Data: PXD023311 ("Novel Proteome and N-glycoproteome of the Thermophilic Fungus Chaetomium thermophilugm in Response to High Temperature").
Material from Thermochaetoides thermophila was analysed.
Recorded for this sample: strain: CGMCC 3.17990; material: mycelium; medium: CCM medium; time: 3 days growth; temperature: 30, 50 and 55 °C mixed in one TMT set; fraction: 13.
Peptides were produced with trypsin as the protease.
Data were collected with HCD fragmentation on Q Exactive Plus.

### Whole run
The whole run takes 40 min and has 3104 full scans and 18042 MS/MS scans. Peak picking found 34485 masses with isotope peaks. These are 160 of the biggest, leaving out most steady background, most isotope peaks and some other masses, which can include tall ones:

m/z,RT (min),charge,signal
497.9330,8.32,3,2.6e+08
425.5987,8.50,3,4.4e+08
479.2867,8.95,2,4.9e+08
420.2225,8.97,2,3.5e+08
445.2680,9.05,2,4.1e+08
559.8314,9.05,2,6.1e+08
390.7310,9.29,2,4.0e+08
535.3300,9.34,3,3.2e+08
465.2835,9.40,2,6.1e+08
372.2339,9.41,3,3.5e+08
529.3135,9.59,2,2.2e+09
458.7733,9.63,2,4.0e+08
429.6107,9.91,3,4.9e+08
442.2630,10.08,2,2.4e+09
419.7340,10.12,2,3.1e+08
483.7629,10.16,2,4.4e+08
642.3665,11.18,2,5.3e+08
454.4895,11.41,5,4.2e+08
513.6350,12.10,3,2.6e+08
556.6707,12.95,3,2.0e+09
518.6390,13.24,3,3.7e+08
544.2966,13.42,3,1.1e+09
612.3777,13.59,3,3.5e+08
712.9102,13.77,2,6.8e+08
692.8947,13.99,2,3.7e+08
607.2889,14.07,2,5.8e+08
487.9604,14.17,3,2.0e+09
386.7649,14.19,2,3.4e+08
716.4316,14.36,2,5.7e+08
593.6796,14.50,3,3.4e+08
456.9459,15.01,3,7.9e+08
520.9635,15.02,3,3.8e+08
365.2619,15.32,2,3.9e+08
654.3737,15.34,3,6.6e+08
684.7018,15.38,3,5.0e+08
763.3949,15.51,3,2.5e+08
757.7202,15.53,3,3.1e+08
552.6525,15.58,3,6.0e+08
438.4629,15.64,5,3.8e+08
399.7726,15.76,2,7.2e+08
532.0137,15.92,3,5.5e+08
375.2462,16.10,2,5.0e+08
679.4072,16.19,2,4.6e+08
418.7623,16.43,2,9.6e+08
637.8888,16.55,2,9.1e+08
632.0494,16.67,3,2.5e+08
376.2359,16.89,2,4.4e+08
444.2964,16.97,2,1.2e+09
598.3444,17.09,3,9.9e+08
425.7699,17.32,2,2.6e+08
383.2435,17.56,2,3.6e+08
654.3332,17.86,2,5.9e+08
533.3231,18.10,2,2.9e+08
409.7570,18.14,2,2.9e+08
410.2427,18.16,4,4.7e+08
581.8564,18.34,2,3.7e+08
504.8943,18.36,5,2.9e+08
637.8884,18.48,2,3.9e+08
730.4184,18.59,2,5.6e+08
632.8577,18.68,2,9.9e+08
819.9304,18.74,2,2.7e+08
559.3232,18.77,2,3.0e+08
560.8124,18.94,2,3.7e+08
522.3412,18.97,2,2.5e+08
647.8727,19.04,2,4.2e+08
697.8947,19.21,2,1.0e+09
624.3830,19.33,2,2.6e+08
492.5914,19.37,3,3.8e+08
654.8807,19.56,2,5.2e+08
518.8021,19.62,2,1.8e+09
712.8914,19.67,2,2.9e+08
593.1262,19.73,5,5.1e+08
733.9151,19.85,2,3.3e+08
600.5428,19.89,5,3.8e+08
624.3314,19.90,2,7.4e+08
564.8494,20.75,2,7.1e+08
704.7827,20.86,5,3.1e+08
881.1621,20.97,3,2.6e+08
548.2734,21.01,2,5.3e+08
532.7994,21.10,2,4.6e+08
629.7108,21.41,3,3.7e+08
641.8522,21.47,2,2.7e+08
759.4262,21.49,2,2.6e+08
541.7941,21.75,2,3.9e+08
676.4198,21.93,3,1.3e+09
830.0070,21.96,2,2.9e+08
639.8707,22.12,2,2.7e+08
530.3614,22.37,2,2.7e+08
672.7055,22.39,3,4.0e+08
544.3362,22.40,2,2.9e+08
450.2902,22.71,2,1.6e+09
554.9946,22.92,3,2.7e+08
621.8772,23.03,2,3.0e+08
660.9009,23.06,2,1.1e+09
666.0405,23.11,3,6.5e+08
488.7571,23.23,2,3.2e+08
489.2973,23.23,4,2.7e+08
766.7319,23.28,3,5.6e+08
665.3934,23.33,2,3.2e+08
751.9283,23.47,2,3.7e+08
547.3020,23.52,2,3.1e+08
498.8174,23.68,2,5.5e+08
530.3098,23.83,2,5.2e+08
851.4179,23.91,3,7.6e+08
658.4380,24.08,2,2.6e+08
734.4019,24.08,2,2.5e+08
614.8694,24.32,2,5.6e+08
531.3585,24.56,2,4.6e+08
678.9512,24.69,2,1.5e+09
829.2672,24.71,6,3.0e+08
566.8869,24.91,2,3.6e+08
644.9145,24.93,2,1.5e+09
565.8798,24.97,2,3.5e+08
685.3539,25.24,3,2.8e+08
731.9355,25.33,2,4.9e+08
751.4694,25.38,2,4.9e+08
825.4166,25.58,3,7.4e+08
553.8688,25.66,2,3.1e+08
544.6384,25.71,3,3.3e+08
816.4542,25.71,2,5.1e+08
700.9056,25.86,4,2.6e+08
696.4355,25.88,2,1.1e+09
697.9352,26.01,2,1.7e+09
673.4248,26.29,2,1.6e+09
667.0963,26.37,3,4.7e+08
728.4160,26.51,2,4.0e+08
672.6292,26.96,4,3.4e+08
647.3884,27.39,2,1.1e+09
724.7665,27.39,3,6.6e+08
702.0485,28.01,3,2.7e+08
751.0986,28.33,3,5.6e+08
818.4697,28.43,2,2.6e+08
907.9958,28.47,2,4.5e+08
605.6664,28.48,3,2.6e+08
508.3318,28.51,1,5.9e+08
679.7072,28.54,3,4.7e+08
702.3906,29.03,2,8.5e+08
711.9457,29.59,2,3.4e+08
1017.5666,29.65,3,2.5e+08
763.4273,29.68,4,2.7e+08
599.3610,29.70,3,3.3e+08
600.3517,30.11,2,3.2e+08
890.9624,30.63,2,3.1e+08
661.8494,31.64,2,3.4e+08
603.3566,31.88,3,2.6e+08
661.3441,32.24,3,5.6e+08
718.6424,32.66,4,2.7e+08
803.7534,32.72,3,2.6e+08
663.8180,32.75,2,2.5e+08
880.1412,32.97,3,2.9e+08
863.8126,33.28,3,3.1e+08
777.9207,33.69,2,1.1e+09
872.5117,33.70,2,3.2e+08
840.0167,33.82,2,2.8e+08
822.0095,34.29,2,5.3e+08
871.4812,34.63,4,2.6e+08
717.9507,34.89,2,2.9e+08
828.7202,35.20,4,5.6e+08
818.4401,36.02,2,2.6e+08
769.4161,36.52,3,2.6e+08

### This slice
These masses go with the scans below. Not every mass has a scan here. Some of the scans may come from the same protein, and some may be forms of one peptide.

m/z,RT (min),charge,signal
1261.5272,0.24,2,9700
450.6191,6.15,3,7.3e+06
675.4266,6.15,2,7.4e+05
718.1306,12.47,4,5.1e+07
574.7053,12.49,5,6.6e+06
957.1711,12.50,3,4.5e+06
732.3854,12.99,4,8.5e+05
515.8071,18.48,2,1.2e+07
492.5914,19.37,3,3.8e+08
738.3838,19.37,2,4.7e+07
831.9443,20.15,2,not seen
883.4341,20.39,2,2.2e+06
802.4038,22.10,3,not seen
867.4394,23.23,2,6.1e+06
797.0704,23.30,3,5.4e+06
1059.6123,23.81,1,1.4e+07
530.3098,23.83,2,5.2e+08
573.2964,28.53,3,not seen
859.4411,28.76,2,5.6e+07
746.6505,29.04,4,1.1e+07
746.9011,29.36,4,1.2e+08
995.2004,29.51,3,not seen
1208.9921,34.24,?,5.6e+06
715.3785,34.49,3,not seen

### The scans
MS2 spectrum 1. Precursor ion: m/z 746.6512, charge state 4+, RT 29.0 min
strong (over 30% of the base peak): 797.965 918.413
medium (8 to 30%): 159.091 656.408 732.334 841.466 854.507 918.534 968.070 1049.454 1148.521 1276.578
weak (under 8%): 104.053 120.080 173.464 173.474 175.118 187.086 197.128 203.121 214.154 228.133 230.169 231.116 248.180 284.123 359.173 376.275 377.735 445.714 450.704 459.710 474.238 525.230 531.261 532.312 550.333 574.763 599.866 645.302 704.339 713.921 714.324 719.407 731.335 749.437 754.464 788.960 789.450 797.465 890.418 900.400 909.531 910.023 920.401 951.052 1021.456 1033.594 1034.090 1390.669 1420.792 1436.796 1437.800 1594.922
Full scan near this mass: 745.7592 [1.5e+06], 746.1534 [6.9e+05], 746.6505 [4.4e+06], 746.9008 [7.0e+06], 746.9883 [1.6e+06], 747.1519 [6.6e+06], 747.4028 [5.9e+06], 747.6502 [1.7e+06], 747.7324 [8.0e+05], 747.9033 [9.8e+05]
Best hit: [+229.1629]-EN[+0.9840]GNSWMVQIPADLK[+229.1629]PGHYVLR
Estimated confidence: 95%
From: lytic cellulose monooxygenase (C4-dehydrogenating) (CTHT_0025030, G0S5P8, Chaetomium thermophilum)
Annotation: 104.05 = Imm-M, 159.09 = Imm-W, 175.12 = y1, 203.12 = internal MV-28, 228.13 = internal VQ, 230.17 = intact tag, 231.12 = internal MV, 284.12 = internal PAD, 359.17 = internal MVQ, 474.24 = b2, 531.26 = b3, 532.31 = y12^3+, 550.33 = y4, 599.87 = y8^2+, 645.30 = b4, 656.41 = y9^2+, 704.34 = a5, 713.92 = y10^2+, 714.32 = b5-18, 732.33 = b5, 749.44 = y11^2+, 754.46 = internal PADLK[+229.1629], 788.96 = y12-18^2+, 789.45 = y12-17^2+, 797.97 = y12^2+, 841.47 = y7, 854.51 = y13^2+, 890.42 = a6, 900.40 = b6-18, 909.53 = y14-18^2+, 910.02 = y14-17^2+, 918.41 = b6, 918.53 = y14^2+, 968.07 = y15^2+, 1021.46 = a7, 1033.59 = y16^2+, 1034.09 = y16^2+ iso1, 1049.45 = b7, 1148.52 = b8, 1276.58 = b9, 1594.92 = y12

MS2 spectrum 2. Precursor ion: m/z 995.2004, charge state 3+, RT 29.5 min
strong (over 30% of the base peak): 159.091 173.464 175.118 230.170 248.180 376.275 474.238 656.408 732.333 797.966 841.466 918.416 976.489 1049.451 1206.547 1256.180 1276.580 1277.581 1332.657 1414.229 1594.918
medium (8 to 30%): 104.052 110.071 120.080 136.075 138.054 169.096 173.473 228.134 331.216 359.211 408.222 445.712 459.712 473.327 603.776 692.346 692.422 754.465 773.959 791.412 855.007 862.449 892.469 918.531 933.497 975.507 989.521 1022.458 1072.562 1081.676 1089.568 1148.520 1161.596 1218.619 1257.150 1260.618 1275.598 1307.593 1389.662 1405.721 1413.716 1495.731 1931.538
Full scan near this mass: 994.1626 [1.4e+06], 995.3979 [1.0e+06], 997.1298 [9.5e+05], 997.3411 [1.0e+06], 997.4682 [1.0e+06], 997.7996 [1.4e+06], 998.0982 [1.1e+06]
Same neutral mass as scan 1, at another charge. Recurring here: scan 1's b8, b9, y1, y7, y9^2+, y12, y12^2+ and y14^2+.
Best hit: [+229.1629]-EN[+0.9840]GNSWMVQIPADLK[+229.1629]PGHYVLR
Estimated confidence: 98%
From: lytic cellulose monooxygenase (C4-dehydrogenating) (CTHT_0025030, G0S5P8, Chaetomium thermophilum)
Annotation: 104.05 = Imm-M, 110.07 = Imm-H, 136.08 = Imm-Y, 159.09 = Imm-W, 169.10 = internal PA, 175.12 = y1, 228.13 = internal VQ, 230.17 = intact tag, 331.22 = a1, 359.21 = b1, 474.24 = b2, 656.41 = y9^2+, 732.33 = b5, 754.47 = internal PADLK[+229.1629], 797.97 = y12^2+, 841.47 = y7, 918.42 = b6, 918.53 = y14^2+, 989.52 = precursor-17^3+, 1049.45 = b7, 1148.52 = b8, 1276.58 = b9, 1277.58 = b9 iso1, 1389.66 = b10, 1594.92 = y12

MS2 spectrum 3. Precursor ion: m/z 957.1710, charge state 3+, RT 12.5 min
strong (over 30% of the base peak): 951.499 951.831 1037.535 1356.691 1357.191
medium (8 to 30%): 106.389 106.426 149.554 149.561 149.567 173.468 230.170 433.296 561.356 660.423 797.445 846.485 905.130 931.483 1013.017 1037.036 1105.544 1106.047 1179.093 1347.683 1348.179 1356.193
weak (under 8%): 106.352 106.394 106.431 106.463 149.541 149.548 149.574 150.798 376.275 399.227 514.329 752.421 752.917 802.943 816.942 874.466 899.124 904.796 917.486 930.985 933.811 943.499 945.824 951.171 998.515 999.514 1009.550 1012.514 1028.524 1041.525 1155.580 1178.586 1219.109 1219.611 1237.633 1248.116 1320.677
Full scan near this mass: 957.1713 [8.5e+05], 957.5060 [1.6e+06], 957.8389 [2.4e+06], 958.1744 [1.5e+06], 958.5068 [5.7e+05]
Best hit: [+229.1629]-AGRPADYK[+229.1629]GEENNYGEVQGK[+229.1629]
Estimated confidence: 99%
From: Uncharacterized protein (CTHT_0007020, G0RYK5, Chaetomium thermophilum)
Annotation: 230.17 = intact tag, 376.28 = y1, 399.23 = b6^2+, 433.30 = y2, 514.33 = b3, 561.36 = y3, 660.42 = y4, 752.42 = b10^2+, 752.92 = b10^2+ iso1, 797.45 = b6, 816.94 = b11^2+, 846.49 = y6, 930.99 = b13^2+, 931.48 = b13^2+ iso1, 951.17 = precursor-18^3+, 951.50 = precursor-17^3+, 951.83 = precursor-17^3+ iso1, 1009.55 = y7, 1012.51 = b14^2+, 1028.52 = y14-17^2+, 1037.04 = y14^2+, 1037.54 = y14^2+ iso1, 1105.54 = b16^2+, 1106.05 = b16^2+ iso1, 1178.59 = y17^2+, 1179.09 = y17^2+ iso1, 1219.11 = b18^2+, 1219.61 = b18^2+ iso1, 1237.63 = y9

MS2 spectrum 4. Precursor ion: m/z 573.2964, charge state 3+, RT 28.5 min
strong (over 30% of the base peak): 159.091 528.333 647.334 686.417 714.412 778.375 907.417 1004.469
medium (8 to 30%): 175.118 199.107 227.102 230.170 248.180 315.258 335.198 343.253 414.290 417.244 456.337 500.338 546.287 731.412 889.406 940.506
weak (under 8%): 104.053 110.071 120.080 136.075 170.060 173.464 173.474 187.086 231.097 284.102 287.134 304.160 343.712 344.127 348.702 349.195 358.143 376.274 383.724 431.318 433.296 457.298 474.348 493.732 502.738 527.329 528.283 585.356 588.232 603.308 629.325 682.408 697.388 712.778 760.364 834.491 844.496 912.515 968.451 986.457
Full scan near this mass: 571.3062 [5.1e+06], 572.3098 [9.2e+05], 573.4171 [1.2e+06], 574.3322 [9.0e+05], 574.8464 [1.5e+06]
Best hit: [+229.1629]-IANWPEMTEIER
Estimated confidence: 99%
From: Uncharacterized protein (CTHT_0007020, G0RYK5, Chaetomium thermophilum)
Annotation: 104.05 = Imm-M, 159.09 = Imm-W, 175.12 = y1, 199.11 = internal PE-28, 227.10 = internal PE, 230.17 = intact tag, 231.10 = internal TE, 287.13 = y2-17, 304.16 = y2, 315.26 = a1, 343.25 = b1, 358.14 = internal PEM, 414.29 = b2, 417.24 = y3, 493.73 = y8-18^2+, 500.34 = a3, 502.74 = y8^2+, 528.33 = b3, 546.29 = y4, 588.23 = internal PEMTE, 629.33 = y5-18, 647.33 = y5, 686.42 = a4, 697.39 = b4-17, 714.41 = b4, 760.36 = y6-18, 778.38 = y6, 889.41 = y7-18, 907.42 = y7, 912.52 = a6, 940.51 = b6, 986.46 = y8-18, 1004.47 = y8

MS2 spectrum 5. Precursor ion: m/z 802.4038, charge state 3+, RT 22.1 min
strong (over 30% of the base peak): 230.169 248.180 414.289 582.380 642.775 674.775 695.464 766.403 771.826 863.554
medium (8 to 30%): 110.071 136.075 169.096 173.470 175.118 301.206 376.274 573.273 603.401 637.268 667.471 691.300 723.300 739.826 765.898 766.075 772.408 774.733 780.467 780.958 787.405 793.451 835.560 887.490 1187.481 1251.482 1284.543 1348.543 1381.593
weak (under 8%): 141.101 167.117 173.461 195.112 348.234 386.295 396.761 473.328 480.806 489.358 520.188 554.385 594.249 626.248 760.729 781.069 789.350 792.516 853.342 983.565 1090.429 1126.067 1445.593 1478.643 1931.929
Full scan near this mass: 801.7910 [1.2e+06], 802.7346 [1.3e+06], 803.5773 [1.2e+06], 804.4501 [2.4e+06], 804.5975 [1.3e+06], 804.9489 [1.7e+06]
Best hit: [+229.1629]-ALPALPAPPPPGEDTDSGNGM[+15.9949]R
Estimated confidence: 99%
From: Uncharacterized protein (CTHT_0007020, G0RYK5, Chaetomium thermophilum)
Annotation: 141.10 = internal PA-28, 167.12 = internal PP-28, 169.10 = internal PA, 175.12 = y1, 195.11 = internal PP, 230.17 = intact tag, 301.21 = b1, 386.30 = a2, 414.29 = b2, 554.39 = a4, 573.27 = y6-64, 582.38 = b4, 594.25 = y12-64^2+, 626.25 = y12^2+, 637.27 = y6, 642.78 = y13-64^2+, 667.47 = a5, 674.78 = y13^2+, 691.30 = y14-64^2+, 695.46 = b5, 723.30 = y14^2+, 739.83 = y15-64^2+, 771.83 = y15^2+, 781.07 = precursor-64^3+, 789.35 = y8-64, 792.52 = b6, 835.56 = a7, 853.34 = y8, 863.55 = b7, 1251.48 = y12, 1284.54 = y13-64, 1348.54 = y13, 1381.59 = y14-64, 1445.59 = y14, 1478.64 = y15-64

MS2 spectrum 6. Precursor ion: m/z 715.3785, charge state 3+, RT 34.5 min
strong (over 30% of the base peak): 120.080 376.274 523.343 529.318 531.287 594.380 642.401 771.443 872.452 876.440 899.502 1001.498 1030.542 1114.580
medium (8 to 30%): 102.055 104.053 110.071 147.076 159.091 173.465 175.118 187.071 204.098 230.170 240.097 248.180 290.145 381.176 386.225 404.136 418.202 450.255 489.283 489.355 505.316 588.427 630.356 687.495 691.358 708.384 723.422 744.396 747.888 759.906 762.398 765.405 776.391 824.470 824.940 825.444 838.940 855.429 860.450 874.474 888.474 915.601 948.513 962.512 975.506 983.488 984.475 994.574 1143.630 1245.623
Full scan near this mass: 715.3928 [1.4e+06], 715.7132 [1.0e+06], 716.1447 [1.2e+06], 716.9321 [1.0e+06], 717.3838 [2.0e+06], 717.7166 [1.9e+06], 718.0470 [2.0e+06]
Best hit: [+229.1629]-AIDLEQMIEQNVLQDR
Estimated confidence: 99%
From: Phosphatidylinositol N-acetylglucosaminyltransferase GPI3 subunit (CTHT_0015370, G0S1Z2, Chaetomium thermophilum)
Annotation: 102.06 = Imm-E, 104.05 = Imm-M, 175.12 = y1, 230.17 = intact tag, 290.15 = y2, 418.20 = y3, 529.32 = b3, 531.29 = y4, 630.36 = y5, 642.40 = b4, 744.40 = y6, 771.44 = b5, 855.43 = y7-17, 872.45 = y7, 899.50 = b6, 983.49 = y8-18, 984.48 = y8-17, 1001.50 = y8, 1030.54 = b7, 1114.58 = y9, 1143.63 = b8, 1245.62 = y10

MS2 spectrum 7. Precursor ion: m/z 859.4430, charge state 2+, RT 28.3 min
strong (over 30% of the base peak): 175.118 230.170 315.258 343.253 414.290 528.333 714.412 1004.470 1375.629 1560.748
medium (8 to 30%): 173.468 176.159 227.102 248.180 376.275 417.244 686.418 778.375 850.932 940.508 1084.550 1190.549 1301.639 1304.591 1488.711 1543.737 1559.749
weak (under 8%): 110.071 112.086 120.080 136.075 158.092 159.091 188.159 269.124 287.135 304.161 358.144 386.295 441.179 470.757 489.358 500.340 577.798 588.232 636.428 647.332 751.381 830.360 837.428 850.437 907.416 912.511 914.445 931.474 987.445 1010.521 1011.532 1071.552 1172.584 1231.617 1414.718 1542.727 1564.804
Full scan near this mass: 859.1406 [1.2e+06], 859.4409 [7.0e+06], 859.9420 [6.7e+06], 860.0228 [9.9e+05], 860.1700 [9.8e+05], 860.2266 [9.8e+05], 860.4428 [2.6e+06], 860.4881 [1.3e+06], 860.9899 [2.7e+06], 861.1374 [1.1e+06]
The same neutral mass as scan 4, at another charge and at about the same time. Shared peaks include scan 4's b6, y1, y2, y3, y5, y6, y7 and y8.
Best hit: [+229.1629]-IANWPEMTEIER
Estimated confidence: 99%
From: Uncharacterized protein (CTHT_0007020, G0RYK5, Chaetomium thermophilum)
Annotation: 112.09 = Imm-R-17, 158.09 = y1-17, 159.09 = Imm-W, 175.12 = y1, 227.10 = internal PE, 230.17 = intact tag, 287.14 = y2-17, 304.16 = y2, 315.26 = a1, 343.25 = b1, 358.14 = internal PEM, 386.30 = a2, 414.29 = b2, 417.24 = y3, 500.34 = a3, 528.33 = b3, 588.23 = internal PEMTE, 647.33 = y5, 686.42 = a4, 714.41 = b4, 778.38 = y6, 850.44 = precursor-18^2+, 850.93 = precursor-17^2+, 907.42 = y7, 912.51 = a6, 940.51 = b6, 987.45 = y8-17, 1004.47 = y8, 1071.55 = b7, 1172.58 = b8, 1190.55 = y9, 1301.64 = b9, 1304.59 = y10, 1375.63 = y11, 1414.72 = b10

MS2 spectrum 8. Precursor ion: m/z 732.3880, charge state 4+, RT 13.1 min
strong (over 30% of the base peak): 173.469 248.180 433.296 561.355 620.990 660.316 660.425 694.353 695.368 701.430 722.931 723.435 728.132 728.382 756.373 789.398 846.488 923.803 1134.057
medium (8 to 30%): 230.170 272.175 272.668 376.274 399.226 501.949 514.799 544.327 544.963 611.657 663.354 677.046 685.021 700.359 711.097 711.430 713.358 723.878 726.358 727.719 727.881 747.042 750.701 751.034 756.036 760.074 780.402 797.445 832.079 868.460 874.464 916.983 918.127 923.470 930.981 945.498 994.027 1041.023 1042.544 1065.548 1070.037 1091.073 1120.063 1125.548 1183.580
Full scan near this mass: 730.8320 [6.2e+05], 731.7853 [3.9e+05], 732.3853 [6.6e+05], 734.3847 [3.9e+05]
Best hit: [+229.1629]-AGRPADYK[+229.1629]GEENNYGE[+57.0215]VQGK[+229.1629]
Estimated confidence: 15%
Alternatives: [+229.1629]-AGRPADYK[+229.1629]GE[+57.0215]ENNYGEVQGK[+229.1629] (10%); [+229.1629]-AGRPADYK[+229.1629]GEE[+57.0215]NNYGEVQGK[+229.1629] (10%)
From: Uncharacterized protein (CTHT_0007020, G0RYK5, Chaetomium thermophilum), if the peptide is right
Annotation under the best match: 230.17 = intact tag, 272.67 = y3-17^2+, 376.27 = y1, 399.23 = b6^2+, 433.30 = y2, 501.95 = b10^3+, 544.33 = y3-17, 544.96 = b11^3+, 561.36 = y3, 620.99 = b13^3+, 660.43 = y4, 694.35 = b15^3+, 727.88 = precursor-18^4+, 728.13 = precursor-17^4+, 728.38 = precursor-17^4+ iso1, 756.37 = b16^3+, 789.40 = b17^3+, 797.45 = b6, 832.08 = b18^3+, 846.49 = y5, 930.98 = b13^2+, 1041.02 = b15^2+, 1065.55 = y14^2+, 1125.55 = b16-17^2+, 1134.06 = b16^2+, 1183.58 = b17^2+

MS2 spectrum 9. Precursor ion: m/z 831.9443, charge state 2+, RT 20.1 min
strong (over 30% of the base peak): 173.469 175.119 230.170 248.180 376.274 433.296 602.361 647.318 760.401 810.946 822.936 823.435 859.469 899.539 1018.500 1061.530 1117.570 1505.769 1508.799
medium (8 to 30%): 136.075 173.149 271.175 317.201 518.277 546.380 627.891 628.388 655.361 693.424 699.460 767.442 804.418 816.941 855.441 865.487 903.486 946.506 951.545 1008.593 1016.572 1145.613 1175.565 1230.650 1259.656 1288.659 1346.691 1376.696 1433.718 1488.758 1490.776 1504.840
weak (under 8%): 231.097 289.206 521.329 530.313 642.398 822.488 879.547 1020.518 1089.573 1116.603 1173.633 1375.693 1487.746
Best hit: [+229.1629]-SSNELVSDNLSIR
Estimated confidence: 99%
From: Phosphatase-like protein (CTHT_0021450, G0S3J2, Chaetomium thermophilum)
Annotation: 175.12 = y1, 230.17 = intact tag, 271.18 = y2-17, 289.21 = a1, 317.20 = b1, 518.28 = b3, 602.36 = y5, 647.32 = b4, 760.40 = b5, 804.42 = y7, 822.94 = precursor-18^2+, 823.44 = precursor-17^2+, 859.47 = b6, 903.49 = y8, 946.51 = b7, 1016.57 = y9, 1061.53 = b8, 1145.61 = y10, 1175.57 = b9, 1259.66 = y11, 1288.66 = b10, 1346.69 = y12, 1375.69 = b11, 1376.70 = b11 iso1, 1488.76 = b12

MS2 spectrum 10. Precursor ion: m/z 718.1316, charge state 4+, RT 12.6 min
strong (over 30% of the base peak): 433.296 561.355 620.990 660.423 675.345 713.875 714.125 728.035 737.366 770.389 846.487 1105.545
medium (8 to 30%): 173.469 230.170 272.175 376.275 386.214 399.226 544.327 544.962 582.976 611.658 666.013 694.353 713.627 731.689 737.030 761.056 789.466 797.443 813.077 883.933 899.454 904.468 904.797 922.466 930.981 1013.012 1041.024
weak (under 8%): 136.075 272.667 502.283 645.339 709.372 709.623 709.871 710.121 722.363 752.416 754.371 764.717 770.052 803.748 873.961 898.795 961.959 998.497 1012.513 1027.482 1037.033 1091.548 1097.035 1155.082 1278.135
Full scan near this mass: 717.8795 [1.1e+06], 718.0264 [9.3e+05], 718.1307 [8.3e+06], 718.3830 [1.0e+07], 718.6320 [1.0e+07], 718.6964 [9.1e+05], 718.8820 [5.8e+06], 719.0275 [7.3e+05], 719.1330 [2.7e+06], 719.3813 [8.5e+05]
The same neutral mass as scan 3, at another charge and at about the same time. Shared peaks include scan 3's b14^2+, b16^2+, y1, y2, y3, y4, y6 and y14^2+.
Best hit: [+229.1629]-AGRPADYK[+229.1629]GEENNYGEVQGK[+229.1629]
Estimated confidence: 99%
From: Uncharacterized protein (CTHT_0007020, G0RYK5, Chaetomium thermophilum)
Annotation: 136.08 = Imm-Y, 230.17 = intact tag, 272.67 = y3-17^2+, 376.28 = y1, 399.23 = b6^2+, 433.30 = y2, 544.33 = y3-17, 544.96 = b11^3+, 561.36 = y3, 582.98 = b12^3+, 620.99 = b13^3+, 660.42 = y4, 675.35 = b14^3+, 694.35 = b15^3+, 713.63 = precursor-18^4+, 713.88 = precursor-17^4+, 714.13 = precursor-17^4+ iso1, 737.37 = b16^3+, 752.42 = b10^2+, 770.39 = b17^3+, 789.47 = y5, 797.44 = b6, 813.08 = b18^3+, 846.49 = y6, 873.96 = b12^2+, 922.47 = b13-17^2+, 930.98 = b13^2+, 1012.51 = b14^2+, 1013.01 = b14^2+ iso1, 1037.03 = y14^2+, 1041.02 = b15^2+, 1097.04 = b16-17^2+, 1105.55 = b16^2+, 1155.08 = b17^2+

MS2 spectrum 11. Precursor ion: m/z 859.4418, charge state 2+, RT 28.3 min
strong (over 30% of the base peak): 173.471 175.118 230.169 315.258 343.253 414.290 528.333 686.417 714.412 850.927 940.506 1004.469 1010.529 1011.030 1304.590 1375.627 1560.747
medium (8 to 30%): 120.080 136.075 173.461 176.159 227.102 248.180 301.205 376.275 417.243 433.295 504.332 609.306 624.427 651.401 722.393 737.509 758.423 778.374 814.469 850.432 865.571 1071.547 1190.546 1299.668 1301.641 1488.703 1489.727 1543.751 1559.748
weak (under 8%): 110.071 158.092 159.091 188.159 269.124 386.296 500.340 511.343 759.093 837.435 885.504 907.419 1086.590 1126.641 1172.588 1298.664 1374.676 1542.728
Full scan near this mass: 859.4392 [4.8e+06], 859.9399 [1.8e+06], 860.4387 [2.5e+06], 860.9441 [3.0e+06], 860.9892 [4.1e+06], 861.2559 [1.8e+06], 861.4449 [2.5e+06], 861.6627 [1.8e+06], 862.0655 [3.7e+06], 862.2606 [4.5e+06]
The same neutral mass as scan 4, in a different charge state and at about the same time. The peaks in common include that scan's b3, b4, b6, y1, y3, y6, y7 and y8.
Best hit: [+229.1629]-IANWPEMTEIER
Estimated confidence: 99%
From: Uncharacterized protein (CTHT_0007020, G0RYK5, Chaetomium thermophilum)
Annotation: 158.09 = y1-17, 159.09 = Imm-W, 175.12 = y1, 227.10 = internal PE, 230.17 = intact tag, 315.26 = a1, 343.25 = b1, 386.30 = a2, 414.29 = b2, 417.24 = y3, 500.34 = a3, 528.33 = b3, 686.42 = a4, 714.41 = b4, 778.37 = y6, 850.43 = precursor-18^2+, 850.93 = precursor-17^2+, 907.42 = y7, 940.51 = b6, 1004.47 = y8, 1071.55 = b7, 1172.59 = b8, 1190.55 = y9, 1301.64 = b9, 1304.59 = y10, 1375.63 = y11, 1543.75 = b11

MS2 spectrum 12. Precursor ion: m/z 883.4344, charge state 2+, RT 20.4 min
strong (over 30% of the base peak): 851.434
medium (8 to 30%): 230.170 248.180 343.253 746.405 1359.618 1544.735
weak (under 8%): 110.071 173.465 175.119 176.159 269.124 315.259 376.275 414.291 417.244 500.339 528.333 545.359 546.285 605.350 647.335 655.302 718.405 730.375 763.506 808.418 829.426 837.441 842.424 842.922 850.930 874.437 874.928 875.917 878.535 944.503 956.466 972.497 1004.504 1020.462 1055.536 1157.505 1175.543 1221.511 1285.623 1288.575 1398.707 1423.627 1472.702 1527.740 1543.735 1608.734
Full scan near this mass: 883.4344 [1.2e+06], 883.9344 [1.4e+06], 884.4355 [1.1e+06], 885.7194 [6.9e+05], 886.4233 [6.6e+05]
Compared with scan 7, this peptide measures about 47.98 Da heavier. Recurring here: that scan's b1, b2, b3, y1, y3 and y5.
Best hit: [+229.1629]-IANW[+31.9898]PEM[+15.9949]TEIER
Estimated confidence: 90%
From: Uncharacterized protein (CTHT_0007020, G0RYK5, Chaetomium thermophilum)
Annotation: 175.12 = y1, 230.17 = intact tag, 315.26 = a1, 343.25 = b1, 414.29 = b2, 417.24 = y3, 500.34 = a3, 528.33 = b3, 546.29 = y4, 647.34 = y5, 718.41 = a4, 730.38 = y6-64, 746.41 = b4, 851.43 = precursor-64^2+, 874.93 = precursor-17^2+, 944.50 = a6, 956.47 = y8-64, 972.50 = b6, 1020.46 = y8, 1055.54 = b7-64, 1221.51 = y9-17, 1285.62 = b9-64, 1288.58 = y10-64, 1359.62 = y11-64, 1398.71 = b10-64, 1527.74 = b11-64

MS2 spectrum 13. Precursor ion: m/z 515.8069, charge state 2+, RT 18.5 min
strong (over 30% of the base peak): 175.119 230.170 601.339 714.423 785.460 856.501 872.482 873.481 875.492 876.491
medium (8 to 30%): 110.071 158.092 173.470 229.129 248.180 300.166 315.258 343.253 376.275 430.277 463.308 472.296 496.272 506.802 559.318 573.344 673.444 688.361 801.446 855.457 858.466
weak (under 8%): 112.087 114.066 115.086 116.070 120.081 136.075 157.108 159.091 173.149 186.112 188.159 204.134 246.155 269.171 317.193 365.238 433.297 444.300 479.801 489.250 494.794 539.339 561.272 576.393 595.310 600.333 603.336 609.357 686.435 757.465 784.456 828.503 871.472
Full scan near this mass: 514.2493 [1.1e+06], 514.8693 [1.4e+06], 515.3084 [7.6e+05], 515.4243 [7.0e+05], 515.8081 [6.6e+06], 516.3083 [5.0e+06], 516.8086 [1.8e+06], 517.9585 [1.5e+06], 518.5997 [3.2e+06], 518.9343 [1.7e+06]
Best hit: [+229.1629]-LEELAAR
Estimated confidence: 50%
Alternatives: [+229.1629]-IEELAAR (50%)
From: Putative heat shock protein (CTHT_0005280, G0RY37, Chaetomium thermophilum)
Annotation under the best match: 112.09 = Imm-R-17, 157.11 = y1-18, 158.09 = y1-17, 175.12 = y1, 229.13 = y2-17, 230.17 = intact tag, 246.16 = y2, 300.17 = y3-17, 315.26 = a1, 317.19 = y3, 343.25 = b1, 430.28 = y4, 444.30 = a2, 472.30 = b2, 506.80 = precursor-18^2+, 559.32 = y5, 573.34 = a3, 601.34 = b3, 688.36 = y6, 714.42 = b4, 757.47 = a5, 785.46 = b5, 828.50 = a6, 856.50 = b6

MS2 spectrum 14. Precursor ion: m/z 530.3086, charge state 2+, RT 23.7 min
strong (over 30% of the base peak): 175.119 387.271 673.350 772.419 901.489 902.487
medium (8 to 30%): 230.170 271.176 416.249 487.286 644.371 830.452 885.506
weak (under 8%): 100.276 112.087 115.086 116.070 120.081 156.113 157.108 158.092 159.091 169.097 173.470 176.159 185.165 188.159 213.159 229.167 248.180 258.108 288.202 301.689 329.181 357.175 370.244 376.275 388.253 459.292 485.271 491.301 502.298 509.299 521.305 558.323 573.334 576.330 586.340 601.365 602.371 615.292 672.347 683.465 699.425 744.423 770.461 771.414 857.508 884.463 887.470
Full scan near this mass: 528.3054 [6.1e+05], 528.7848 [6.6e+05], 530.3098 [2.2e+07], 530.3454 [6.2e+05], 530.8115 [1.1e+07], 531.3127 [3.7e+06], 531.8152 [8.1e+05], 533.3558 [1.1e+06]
Best hit: [+229.1629]-WAADVLR
Estimated confidence: 99%
From: lytic cellulose monooxygenase (C4-dehydrogenating) (CTHT_0025030, G0S5P8, Chaetomium thermophilum)
Annotation: 112.09 = Imm-R-17, 157.11 = y1-18, 158.09 = y1-17, 159.09 = Imm-W, 175.12 = y1, 185.17 = internal VL-28, 213.16 = internal VL, 230.17 = intact tag, 258.11 = internal AAD, 271.18 = y2-17, 288.20 = y2, 357.18 = internal AADV, 370.24 = y3-17, 387.27 = y3, 388.25 = a1, 416.25 = b1, 459.29 = a2, 485.27 = y4-17, 487.29 = b2, 502.30 = y4, 521.31 = precursor-18^2+, 558.32 = b3, 573.33 = y5, 644.37 = y6, 673.35 = b4, 744.42 = a5, 772.42 = b5, 857.51 = a6, 885.51 = b6

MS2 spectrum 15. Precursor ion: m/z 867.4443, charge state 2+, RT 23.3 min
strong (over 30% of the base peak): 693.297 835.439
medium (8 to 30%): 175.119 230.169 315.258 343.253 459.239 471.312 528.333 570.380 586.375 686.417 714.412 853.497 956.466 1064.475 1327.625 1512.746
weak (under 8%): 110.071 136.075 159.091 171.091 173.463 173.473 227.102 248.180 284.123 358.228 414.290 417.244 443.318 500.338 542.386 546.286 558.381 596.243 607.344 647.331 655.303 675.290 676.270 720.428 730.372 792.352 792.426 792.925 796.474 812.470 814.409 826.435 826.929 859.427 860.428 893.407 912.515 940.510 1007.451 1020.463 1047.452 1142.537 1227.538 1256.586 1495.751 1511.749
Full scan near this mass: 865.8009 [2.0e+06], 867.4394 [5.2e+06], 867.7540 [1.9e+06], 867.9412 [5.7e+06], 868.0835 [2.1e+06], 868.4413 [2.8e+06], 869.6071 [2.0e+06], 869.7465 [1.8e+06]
Compared with scan 7, this peptide measures about 16.00 Da heavier. The peaks in common include scan 7's b1, b2, b3, b4, b6, y1, y3 and y5. Shifted by that mass: scan 7's y8 to 1020.46.
Best hit: [+229.1629]-IANWPEM[+15.9949]TEIER
Estimated confidence: 90%
From: Uncharacterized protein (CTHT_0007020, G0RYK5, Chaetomium thermophilum)
Annotation: 159.09 = Imm-W, 175.12 = y1, 230.17 = intact tag, 315.26 = a1, 343.25 = b1, 414.29 = b2, 417.24 = y3, 500.34 = a3, 528.33 = b3, 546.29 = y4, 647.33 = y5, 686.42 = a4, 714.41 = b4, 730.37 = y6-64, 835.44 = precursor-64^2+, 912.52 = a6, 940.51 = b6, 956.47 = y8-64, 1020.46 = y8, 1142.54 = y9-64, 1256.59 = y10-64, 1327.63 = y11-64, 1495.75 = b11-64

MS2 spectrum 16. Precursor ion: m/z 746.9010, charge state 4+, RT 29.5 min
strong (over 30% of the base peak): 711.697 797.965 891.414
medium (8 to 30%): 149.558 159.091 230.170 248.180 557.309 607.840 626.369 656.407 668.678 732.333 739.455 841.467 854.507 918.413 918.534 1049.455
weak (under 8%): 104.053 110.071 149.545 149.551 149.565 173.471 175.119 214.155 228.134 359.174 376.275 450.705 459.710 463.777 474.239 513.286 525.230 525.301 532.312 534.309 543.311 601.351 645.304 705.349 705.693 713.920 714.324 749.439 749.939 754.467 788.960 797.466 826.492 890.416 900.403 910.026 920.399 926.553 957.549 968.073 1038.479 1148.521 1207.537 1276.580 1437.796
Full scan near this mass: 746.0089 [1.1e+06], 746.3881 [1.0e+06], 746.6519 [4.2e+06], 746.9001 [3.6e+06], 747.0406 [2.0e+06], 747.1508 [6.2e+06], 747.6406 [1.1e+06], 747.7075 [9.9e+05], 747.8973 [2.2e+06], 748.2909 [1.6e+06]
Best hit: [+229.1629]-EN[+0.9840]GNSWMVQIPADLK[+229.1629]PGHYVLR picked at isotope +1
Estimated confidence: 90%
From: lytic cellulose monooxygenase (C4-dehydrogenating) (CTHT_0025030, G0S5P8, Chaetomium thermophilum)
Annotation: 104.05 = Imm-M, 110.07 = Imm-H, 159.09 = Imm-W, 175.12 = y1, 228.13 = internal VQ, 230.17 = intact tag, 359.17 = internal MVQ, 474.24 = b2, 532.31 = y12^3+, 645.30 = b4, 656.41 = y9^2+, 713.92 = y10^2+, 714.32 = b5-18, 732.33 = b5, 749.44 = y11^2+, 749.94 = y11^2+ iso1, 754.47 = internal PADLK[+229.1629], 788.96 = y12-18^2+, 797.97 = y12^2+, 841.47 = y7, 854.51 = y13^2+, 890.42 = a6, 891.41 = a6 iso1, 900.40 = b6-18, 910.03 = y14-17^2+, 918.41 = b6, 918.53 = y14^2+, 968.07 = y15^2+, 1049.46 = b7, 1148.52 = b8, 1276.58 = b9

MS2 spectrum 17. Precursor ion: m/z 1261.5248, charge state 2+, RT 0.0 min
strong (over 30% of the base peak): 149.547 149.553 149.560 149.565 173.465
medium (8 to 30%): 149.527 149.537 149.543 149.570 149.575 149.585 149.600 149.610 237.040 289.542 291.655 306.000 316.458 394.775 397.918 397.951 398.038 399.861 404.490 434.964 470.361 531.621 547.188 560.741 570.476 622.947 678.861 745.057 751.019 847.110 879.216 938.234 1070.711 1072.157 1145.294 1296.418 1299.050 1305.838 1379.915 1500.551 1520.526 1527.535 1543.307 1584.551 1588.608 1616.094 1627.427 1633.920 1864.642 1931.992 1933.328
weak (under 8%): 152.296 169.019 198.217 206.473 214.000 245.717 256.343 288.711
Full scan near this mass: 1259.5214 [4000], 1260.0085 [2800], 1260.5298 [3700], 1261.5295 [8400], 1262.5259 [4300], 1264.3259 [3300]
Best hit: no reliable match

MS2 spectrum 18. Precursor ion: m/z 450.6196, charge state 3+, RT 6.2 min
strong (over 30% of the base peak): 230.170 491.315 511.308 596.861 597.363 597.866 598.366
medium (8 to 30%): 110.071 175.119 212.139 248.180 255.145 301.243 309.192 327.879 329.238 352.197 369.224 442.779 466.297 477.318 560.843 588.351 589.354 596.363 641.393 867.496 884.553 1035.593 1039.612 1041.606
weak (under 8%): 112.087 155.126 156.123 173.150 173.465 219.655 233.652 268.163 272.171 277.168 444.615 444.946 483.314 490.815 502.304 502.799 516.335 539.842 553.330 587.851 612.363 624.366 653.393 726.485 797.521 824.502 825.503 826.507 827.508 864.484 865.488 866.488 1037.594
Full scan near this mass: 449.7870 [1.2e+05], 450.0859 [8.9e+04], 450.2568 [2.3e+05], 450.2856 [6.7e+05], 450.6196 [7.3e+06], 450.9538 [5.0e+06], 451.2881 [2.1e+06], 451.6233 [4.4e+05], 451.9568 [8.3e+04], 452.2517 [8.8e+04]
Best hit: [+229.1629]-VHSAK[+229.1629]PPR
Estimated confidence: 99%
From: Large ribosomal subunit protein mL38 (CTHT_0028920, G0S7V2, Chaetomium thermophilum)
Annotation: 110.07 = Imm-H, 112.09 = Imm-R-17, 175.12 = y1, 230.17 = intact tag, 233.65 = b2^2+, 255.15 = y2-17, 268.16 = b3-18^2+, 272.17 = y2, 277.17 = b3^2+, 301.24 = a1, 329.24 = b1, 352.20 = y3-17, 369.22 = y3, 442.78 = y6^2+, 444.62 = precursor-18^3+, 444.95 = precursor-17^3+, 466.30 = b2, 491.32 = b5^2+, 502.30 = y7-18^2+, 502.80 = y7-17^2+, 511.31 = y7^2+, 516.34 = internal SAK[+229.1629], 539.84 = b6^2+, 553.33 = b3, 624.37 = b4, 653.39 = internal HSAK[+229.1629], 726.49 = y4, 797.52 = y5, 884.55 = y6

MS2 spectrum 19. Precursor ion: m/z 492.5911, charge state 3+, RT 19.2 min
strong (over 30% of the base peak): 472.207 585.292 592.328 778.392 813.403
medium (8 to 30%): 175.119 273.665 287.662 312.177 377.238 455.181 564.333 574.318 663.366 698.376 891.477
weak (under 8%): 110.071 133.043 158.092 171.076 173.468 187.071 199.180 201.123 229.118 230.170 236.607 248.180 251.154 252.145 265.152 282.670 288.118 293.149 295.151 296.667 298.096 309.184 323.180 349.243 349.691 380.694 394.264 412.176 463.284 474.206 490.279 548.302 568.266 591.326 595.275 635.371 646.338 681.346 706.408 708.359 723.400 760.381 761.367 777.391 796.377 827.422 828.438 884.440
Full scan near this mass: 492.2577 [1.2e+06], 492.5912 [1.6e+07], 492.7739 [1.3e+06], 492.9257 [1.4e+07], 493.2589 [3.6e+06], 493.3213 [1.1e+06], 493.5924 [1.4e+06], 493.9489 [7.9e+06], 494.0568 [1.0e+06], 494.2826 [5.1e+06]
Best hit: [+229.1629]-FNTADIIC[+57.0215]HR
Estimated confidence: 99%
From: lytic cellulose monooxygenase (C4-dehydrogenating) (CTHT_0025030, G0S5P8, Chaetomium thermophilum)
Annotation: 110.07 = Imm-H, 133.04 = Imm-C(cam), 158.09 = y1-17, 175.12 = y1, 187.07 = internal AD, 201.12 = internal DI-28, 229.12 = internal DI, 230.17 = intact tag, 236.61 = y3^2+, 288.12 = internal TAD, 293.15 = y4^2+, 295.15 = y2-17, 298.10 = internal C[+57.0215]H, 312.18 = y2, 349.24 = a1, 349.69 = y5^2+, 377.24 = b1, 455.18 = y3-17, 463.28 = a2, 472.21 = y3, 564.33 = a3, 568.27 = y4-17, 574.32 = b3-18, 585.29 = y4, 592.33 = b3, 635.37 = a4, 646.34 = b4-17, 663.37 = b4, 681.35 = y5-17, 698.38 = y5, 760.38 = b5-18, 761.37 = b5-17, 778.39 = b5, 796.38 = y6-17, 813.40 = y6, 884.44 = y7, 891.48 = b6

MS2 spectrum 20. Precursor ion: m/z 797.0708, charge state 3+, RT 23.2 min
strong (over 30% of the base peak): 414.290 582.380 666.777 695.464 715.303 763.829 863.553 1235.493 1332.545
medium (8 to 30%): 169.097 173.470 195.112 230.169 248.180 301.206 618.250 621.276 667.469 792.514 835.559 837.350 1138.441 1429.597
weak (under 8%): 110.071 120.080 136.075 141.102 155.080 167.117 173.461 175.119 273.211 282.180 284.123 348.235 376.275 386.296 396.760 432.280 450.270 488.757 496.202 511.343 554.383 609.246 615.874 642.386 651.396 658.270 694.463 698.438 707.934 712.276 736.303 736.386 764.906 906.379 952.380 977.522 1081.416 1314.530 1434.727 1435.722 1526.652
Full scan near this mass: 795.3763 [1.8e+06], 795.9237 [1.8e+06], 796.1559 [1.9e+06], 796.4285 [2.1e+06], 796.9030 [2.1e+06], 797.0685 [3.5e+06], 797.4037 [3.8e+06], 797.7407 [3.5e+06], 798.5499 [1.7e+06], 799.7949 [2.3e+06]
Compared with scan 5, the neutral mass is about 16.00 Da lighter. The peaks in common include that scan's b1, b2, b4, b5, b6, b7 and y1. Shifted by that mass, divided by the ion's charge: that scan's y6 to 621.28, y8 to 837.35, y12 to 1235.49, y12^2+ to 618.25, y13 to 1332.55.
Best hit: [+229.1629]-ALPALPAPPPPGEDTDSGNGMR
Estimated confidence: 99%
From: Uncharacterized protein (CTHT_0007020, G0RYK5, Chaetomium thermophilum)
Annotation: 141.10 = internal PA-28, 155.08 = internal PG, 167.12 = internal PP-28, 169.10 = internal PA, 175.12 = y1, 195.11 = internal PP, 230.17 = intact tag, 273.21 = a1, 282.18 = internal LPA, 284.12 = internal PGE, 301.21 = b1, 386.30 = a2, 414.29 = b2, 450.27 = internal PALPA, 496.20 = internal PPGED, 511.34 = b3, 554.38 = a4, 582.38 = b4, 609.25 = y12-18^2+, 618.25 = y12^2+, 621.28 = y6, 666.78 = y13^2+, 667.47 = a5, 695.46 = b5, 715.30 = y14^2+, 736.30 = y7, 763.83 = y15^2+, 792.51 = b6, 835.56 = a7, 837.35 = y8, 863.55 = b7, 952.38 = y9, 1081.42 = y10, 1138.44 = y11, 1235.49 = y12, 1314.53 = y13-18, 1332.55 = y13, 1429.60 = y14, 1526.65 = y15

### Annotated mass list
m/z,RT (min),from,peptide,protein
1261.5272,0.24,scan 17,unknown,-
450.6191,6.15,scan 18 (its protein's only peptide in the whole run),[+229.1629]-VHSAK[+229.1629]PPR,Large ribosomal subunit protein mL38 (G0S7V2) (rests on one peptide)
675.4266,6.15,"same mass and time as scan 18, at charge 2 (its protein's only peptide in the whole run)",[+229.1629]-VHSAK[+229.1629]PPR,Large ribosomal subunit protein mL38 (G0S7V2) (rests on one peptide)
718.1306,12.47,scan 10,[+229.1629]-AGRPADYK[+229.1629]GEENNYGEVQGK[+229.1629],Uncharacterized protein (G0RYK5)
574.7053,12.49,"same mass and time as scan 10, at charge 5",[+229.1629]-AGRPADYK[+229.1629]GEENNYGEVQGK[+229.1629],Uncharacterized protein (G0RYK5)
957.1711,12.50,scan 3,[+229.1629]-AGRPADYK[+229.1629]GEENNYGEVQGK[+229.1629],Uncharacterized protein (G0RYK5)
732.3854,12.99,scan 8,[+229.1629]-AGRPADYK[+229.1629]GEENNYGE[+57.0215]VQGK[+229.1629] (only a guess),"Uncharacterized protein (G0RYK5), if the peptide is right"
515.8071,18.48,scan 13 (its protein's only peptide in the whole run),[+229.1629]-LEELAAR (I or L uncertain),Putative heat shock protein (G0RY37) (rests on one peptide)
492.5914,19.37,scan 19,[+229.1629]-FNTADIIC[+57.0215]HR,lytic cellulose monooxygenase (C4-dehydrogenating) (G0S5P8)
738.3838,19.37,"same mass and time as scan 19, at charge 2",[+229.1629]-FNTADIIC[+57.0215]HR,lytic cellulose monooxygenase (C4-dehydrogenating) (G0S5P8)
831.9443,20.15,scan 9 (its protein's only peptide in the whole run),[+229.1629]-SSNELVSDNLSIR,Phosphatase-like protein (G0S3J2) (rests on one peptide)
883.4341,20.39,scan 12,[+229.1629]-IANW[+31.9898]PEM[+15.9949]TEIER,Uncharacterized protein (G0RYK5)
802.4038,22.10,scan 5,[+229.1629]-ALPALPAPPPPGEDTDSGNGM[+15.9949]R,Uncharacterized protein (G0RYK5)
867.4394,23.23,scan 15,[+229.1629]-IANWPEM[+15.9949]TEIER,Uncharacterized protein (G0RYK5)
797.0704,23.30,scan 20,[+229.1629]-ALPALPAPPPPGEDTDSGNGMR,Uncharacterized protein (G0RYK5)
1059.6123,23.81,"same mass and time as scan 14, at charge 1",[+229.1629]-WAADVLR,lytic cellulose monooxygenase (C4-dehydrogenating) (G0S5P8)
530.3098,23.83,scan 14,[+229.1629]-WAADVLR,lytic cellulose monooxygenase (C4-dehydrogenating) (G0S5P8)
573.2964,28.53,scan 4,[+229.1629]-IANWPEMTEIER,Uncharacterized protein (G0RYK5)
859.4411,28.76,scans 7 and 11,[+229.1629]-IANWPEMTEIER,Uncharacterized protein (G0RYK5)
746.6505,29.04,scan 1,[+229.1629]-EN[+0.9840]GNSWMVQIPADLK[+229.1629]PGHYVLR,lytic cellulose monooxygenase (C4-dehydrogenating) (G0S5P8)
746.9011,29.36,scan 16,[+229.1629]-EN[+0.9840]GNSWMVQIPADLK[+229.1629]PGHYVLR picked at isotope +1,lytic cellulose monooxygenase (C4-dehydrogenating) (G0S5P8)
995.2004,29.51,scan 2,[+229.1629]-EN[+0.9840]GNSWMVQIPADLK[+229.1629]PGHYVLR,lytic cellulose monooxygenase (C4-dehydrogenating) (G0S5P8)
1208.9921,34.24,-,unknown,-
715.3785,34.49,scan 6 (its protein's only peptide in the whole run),[+229.1629]-AIDLEQMIEQNVLQDR,Phosphatidylinositol N-acetylglucosaminyltransferase GPI3 subunit (G0S1Z2) (rests on one peptide)

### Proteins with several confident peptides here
- Scans 1, 2, 14, 16 and 19: 3 peptides of lytic cellulose monooxygenase (C4-dehydrogenating) (CTHT_0025030, G0S5P8, Chaetomium thermophilum). These scans cover residues 71-80 and 149-177 of its 346 residues.
- Scans 3, 4, 5, 7, 10, 11, 12, 15 and 20: 3 peptides of Uncharacterized protein (CTHT_0007020, G0RYK5, Chaetomium thermophilum). These scans cover residues 128-149, 177-188 and 208-227 of its 234 residues. Scan 8 may belong here too.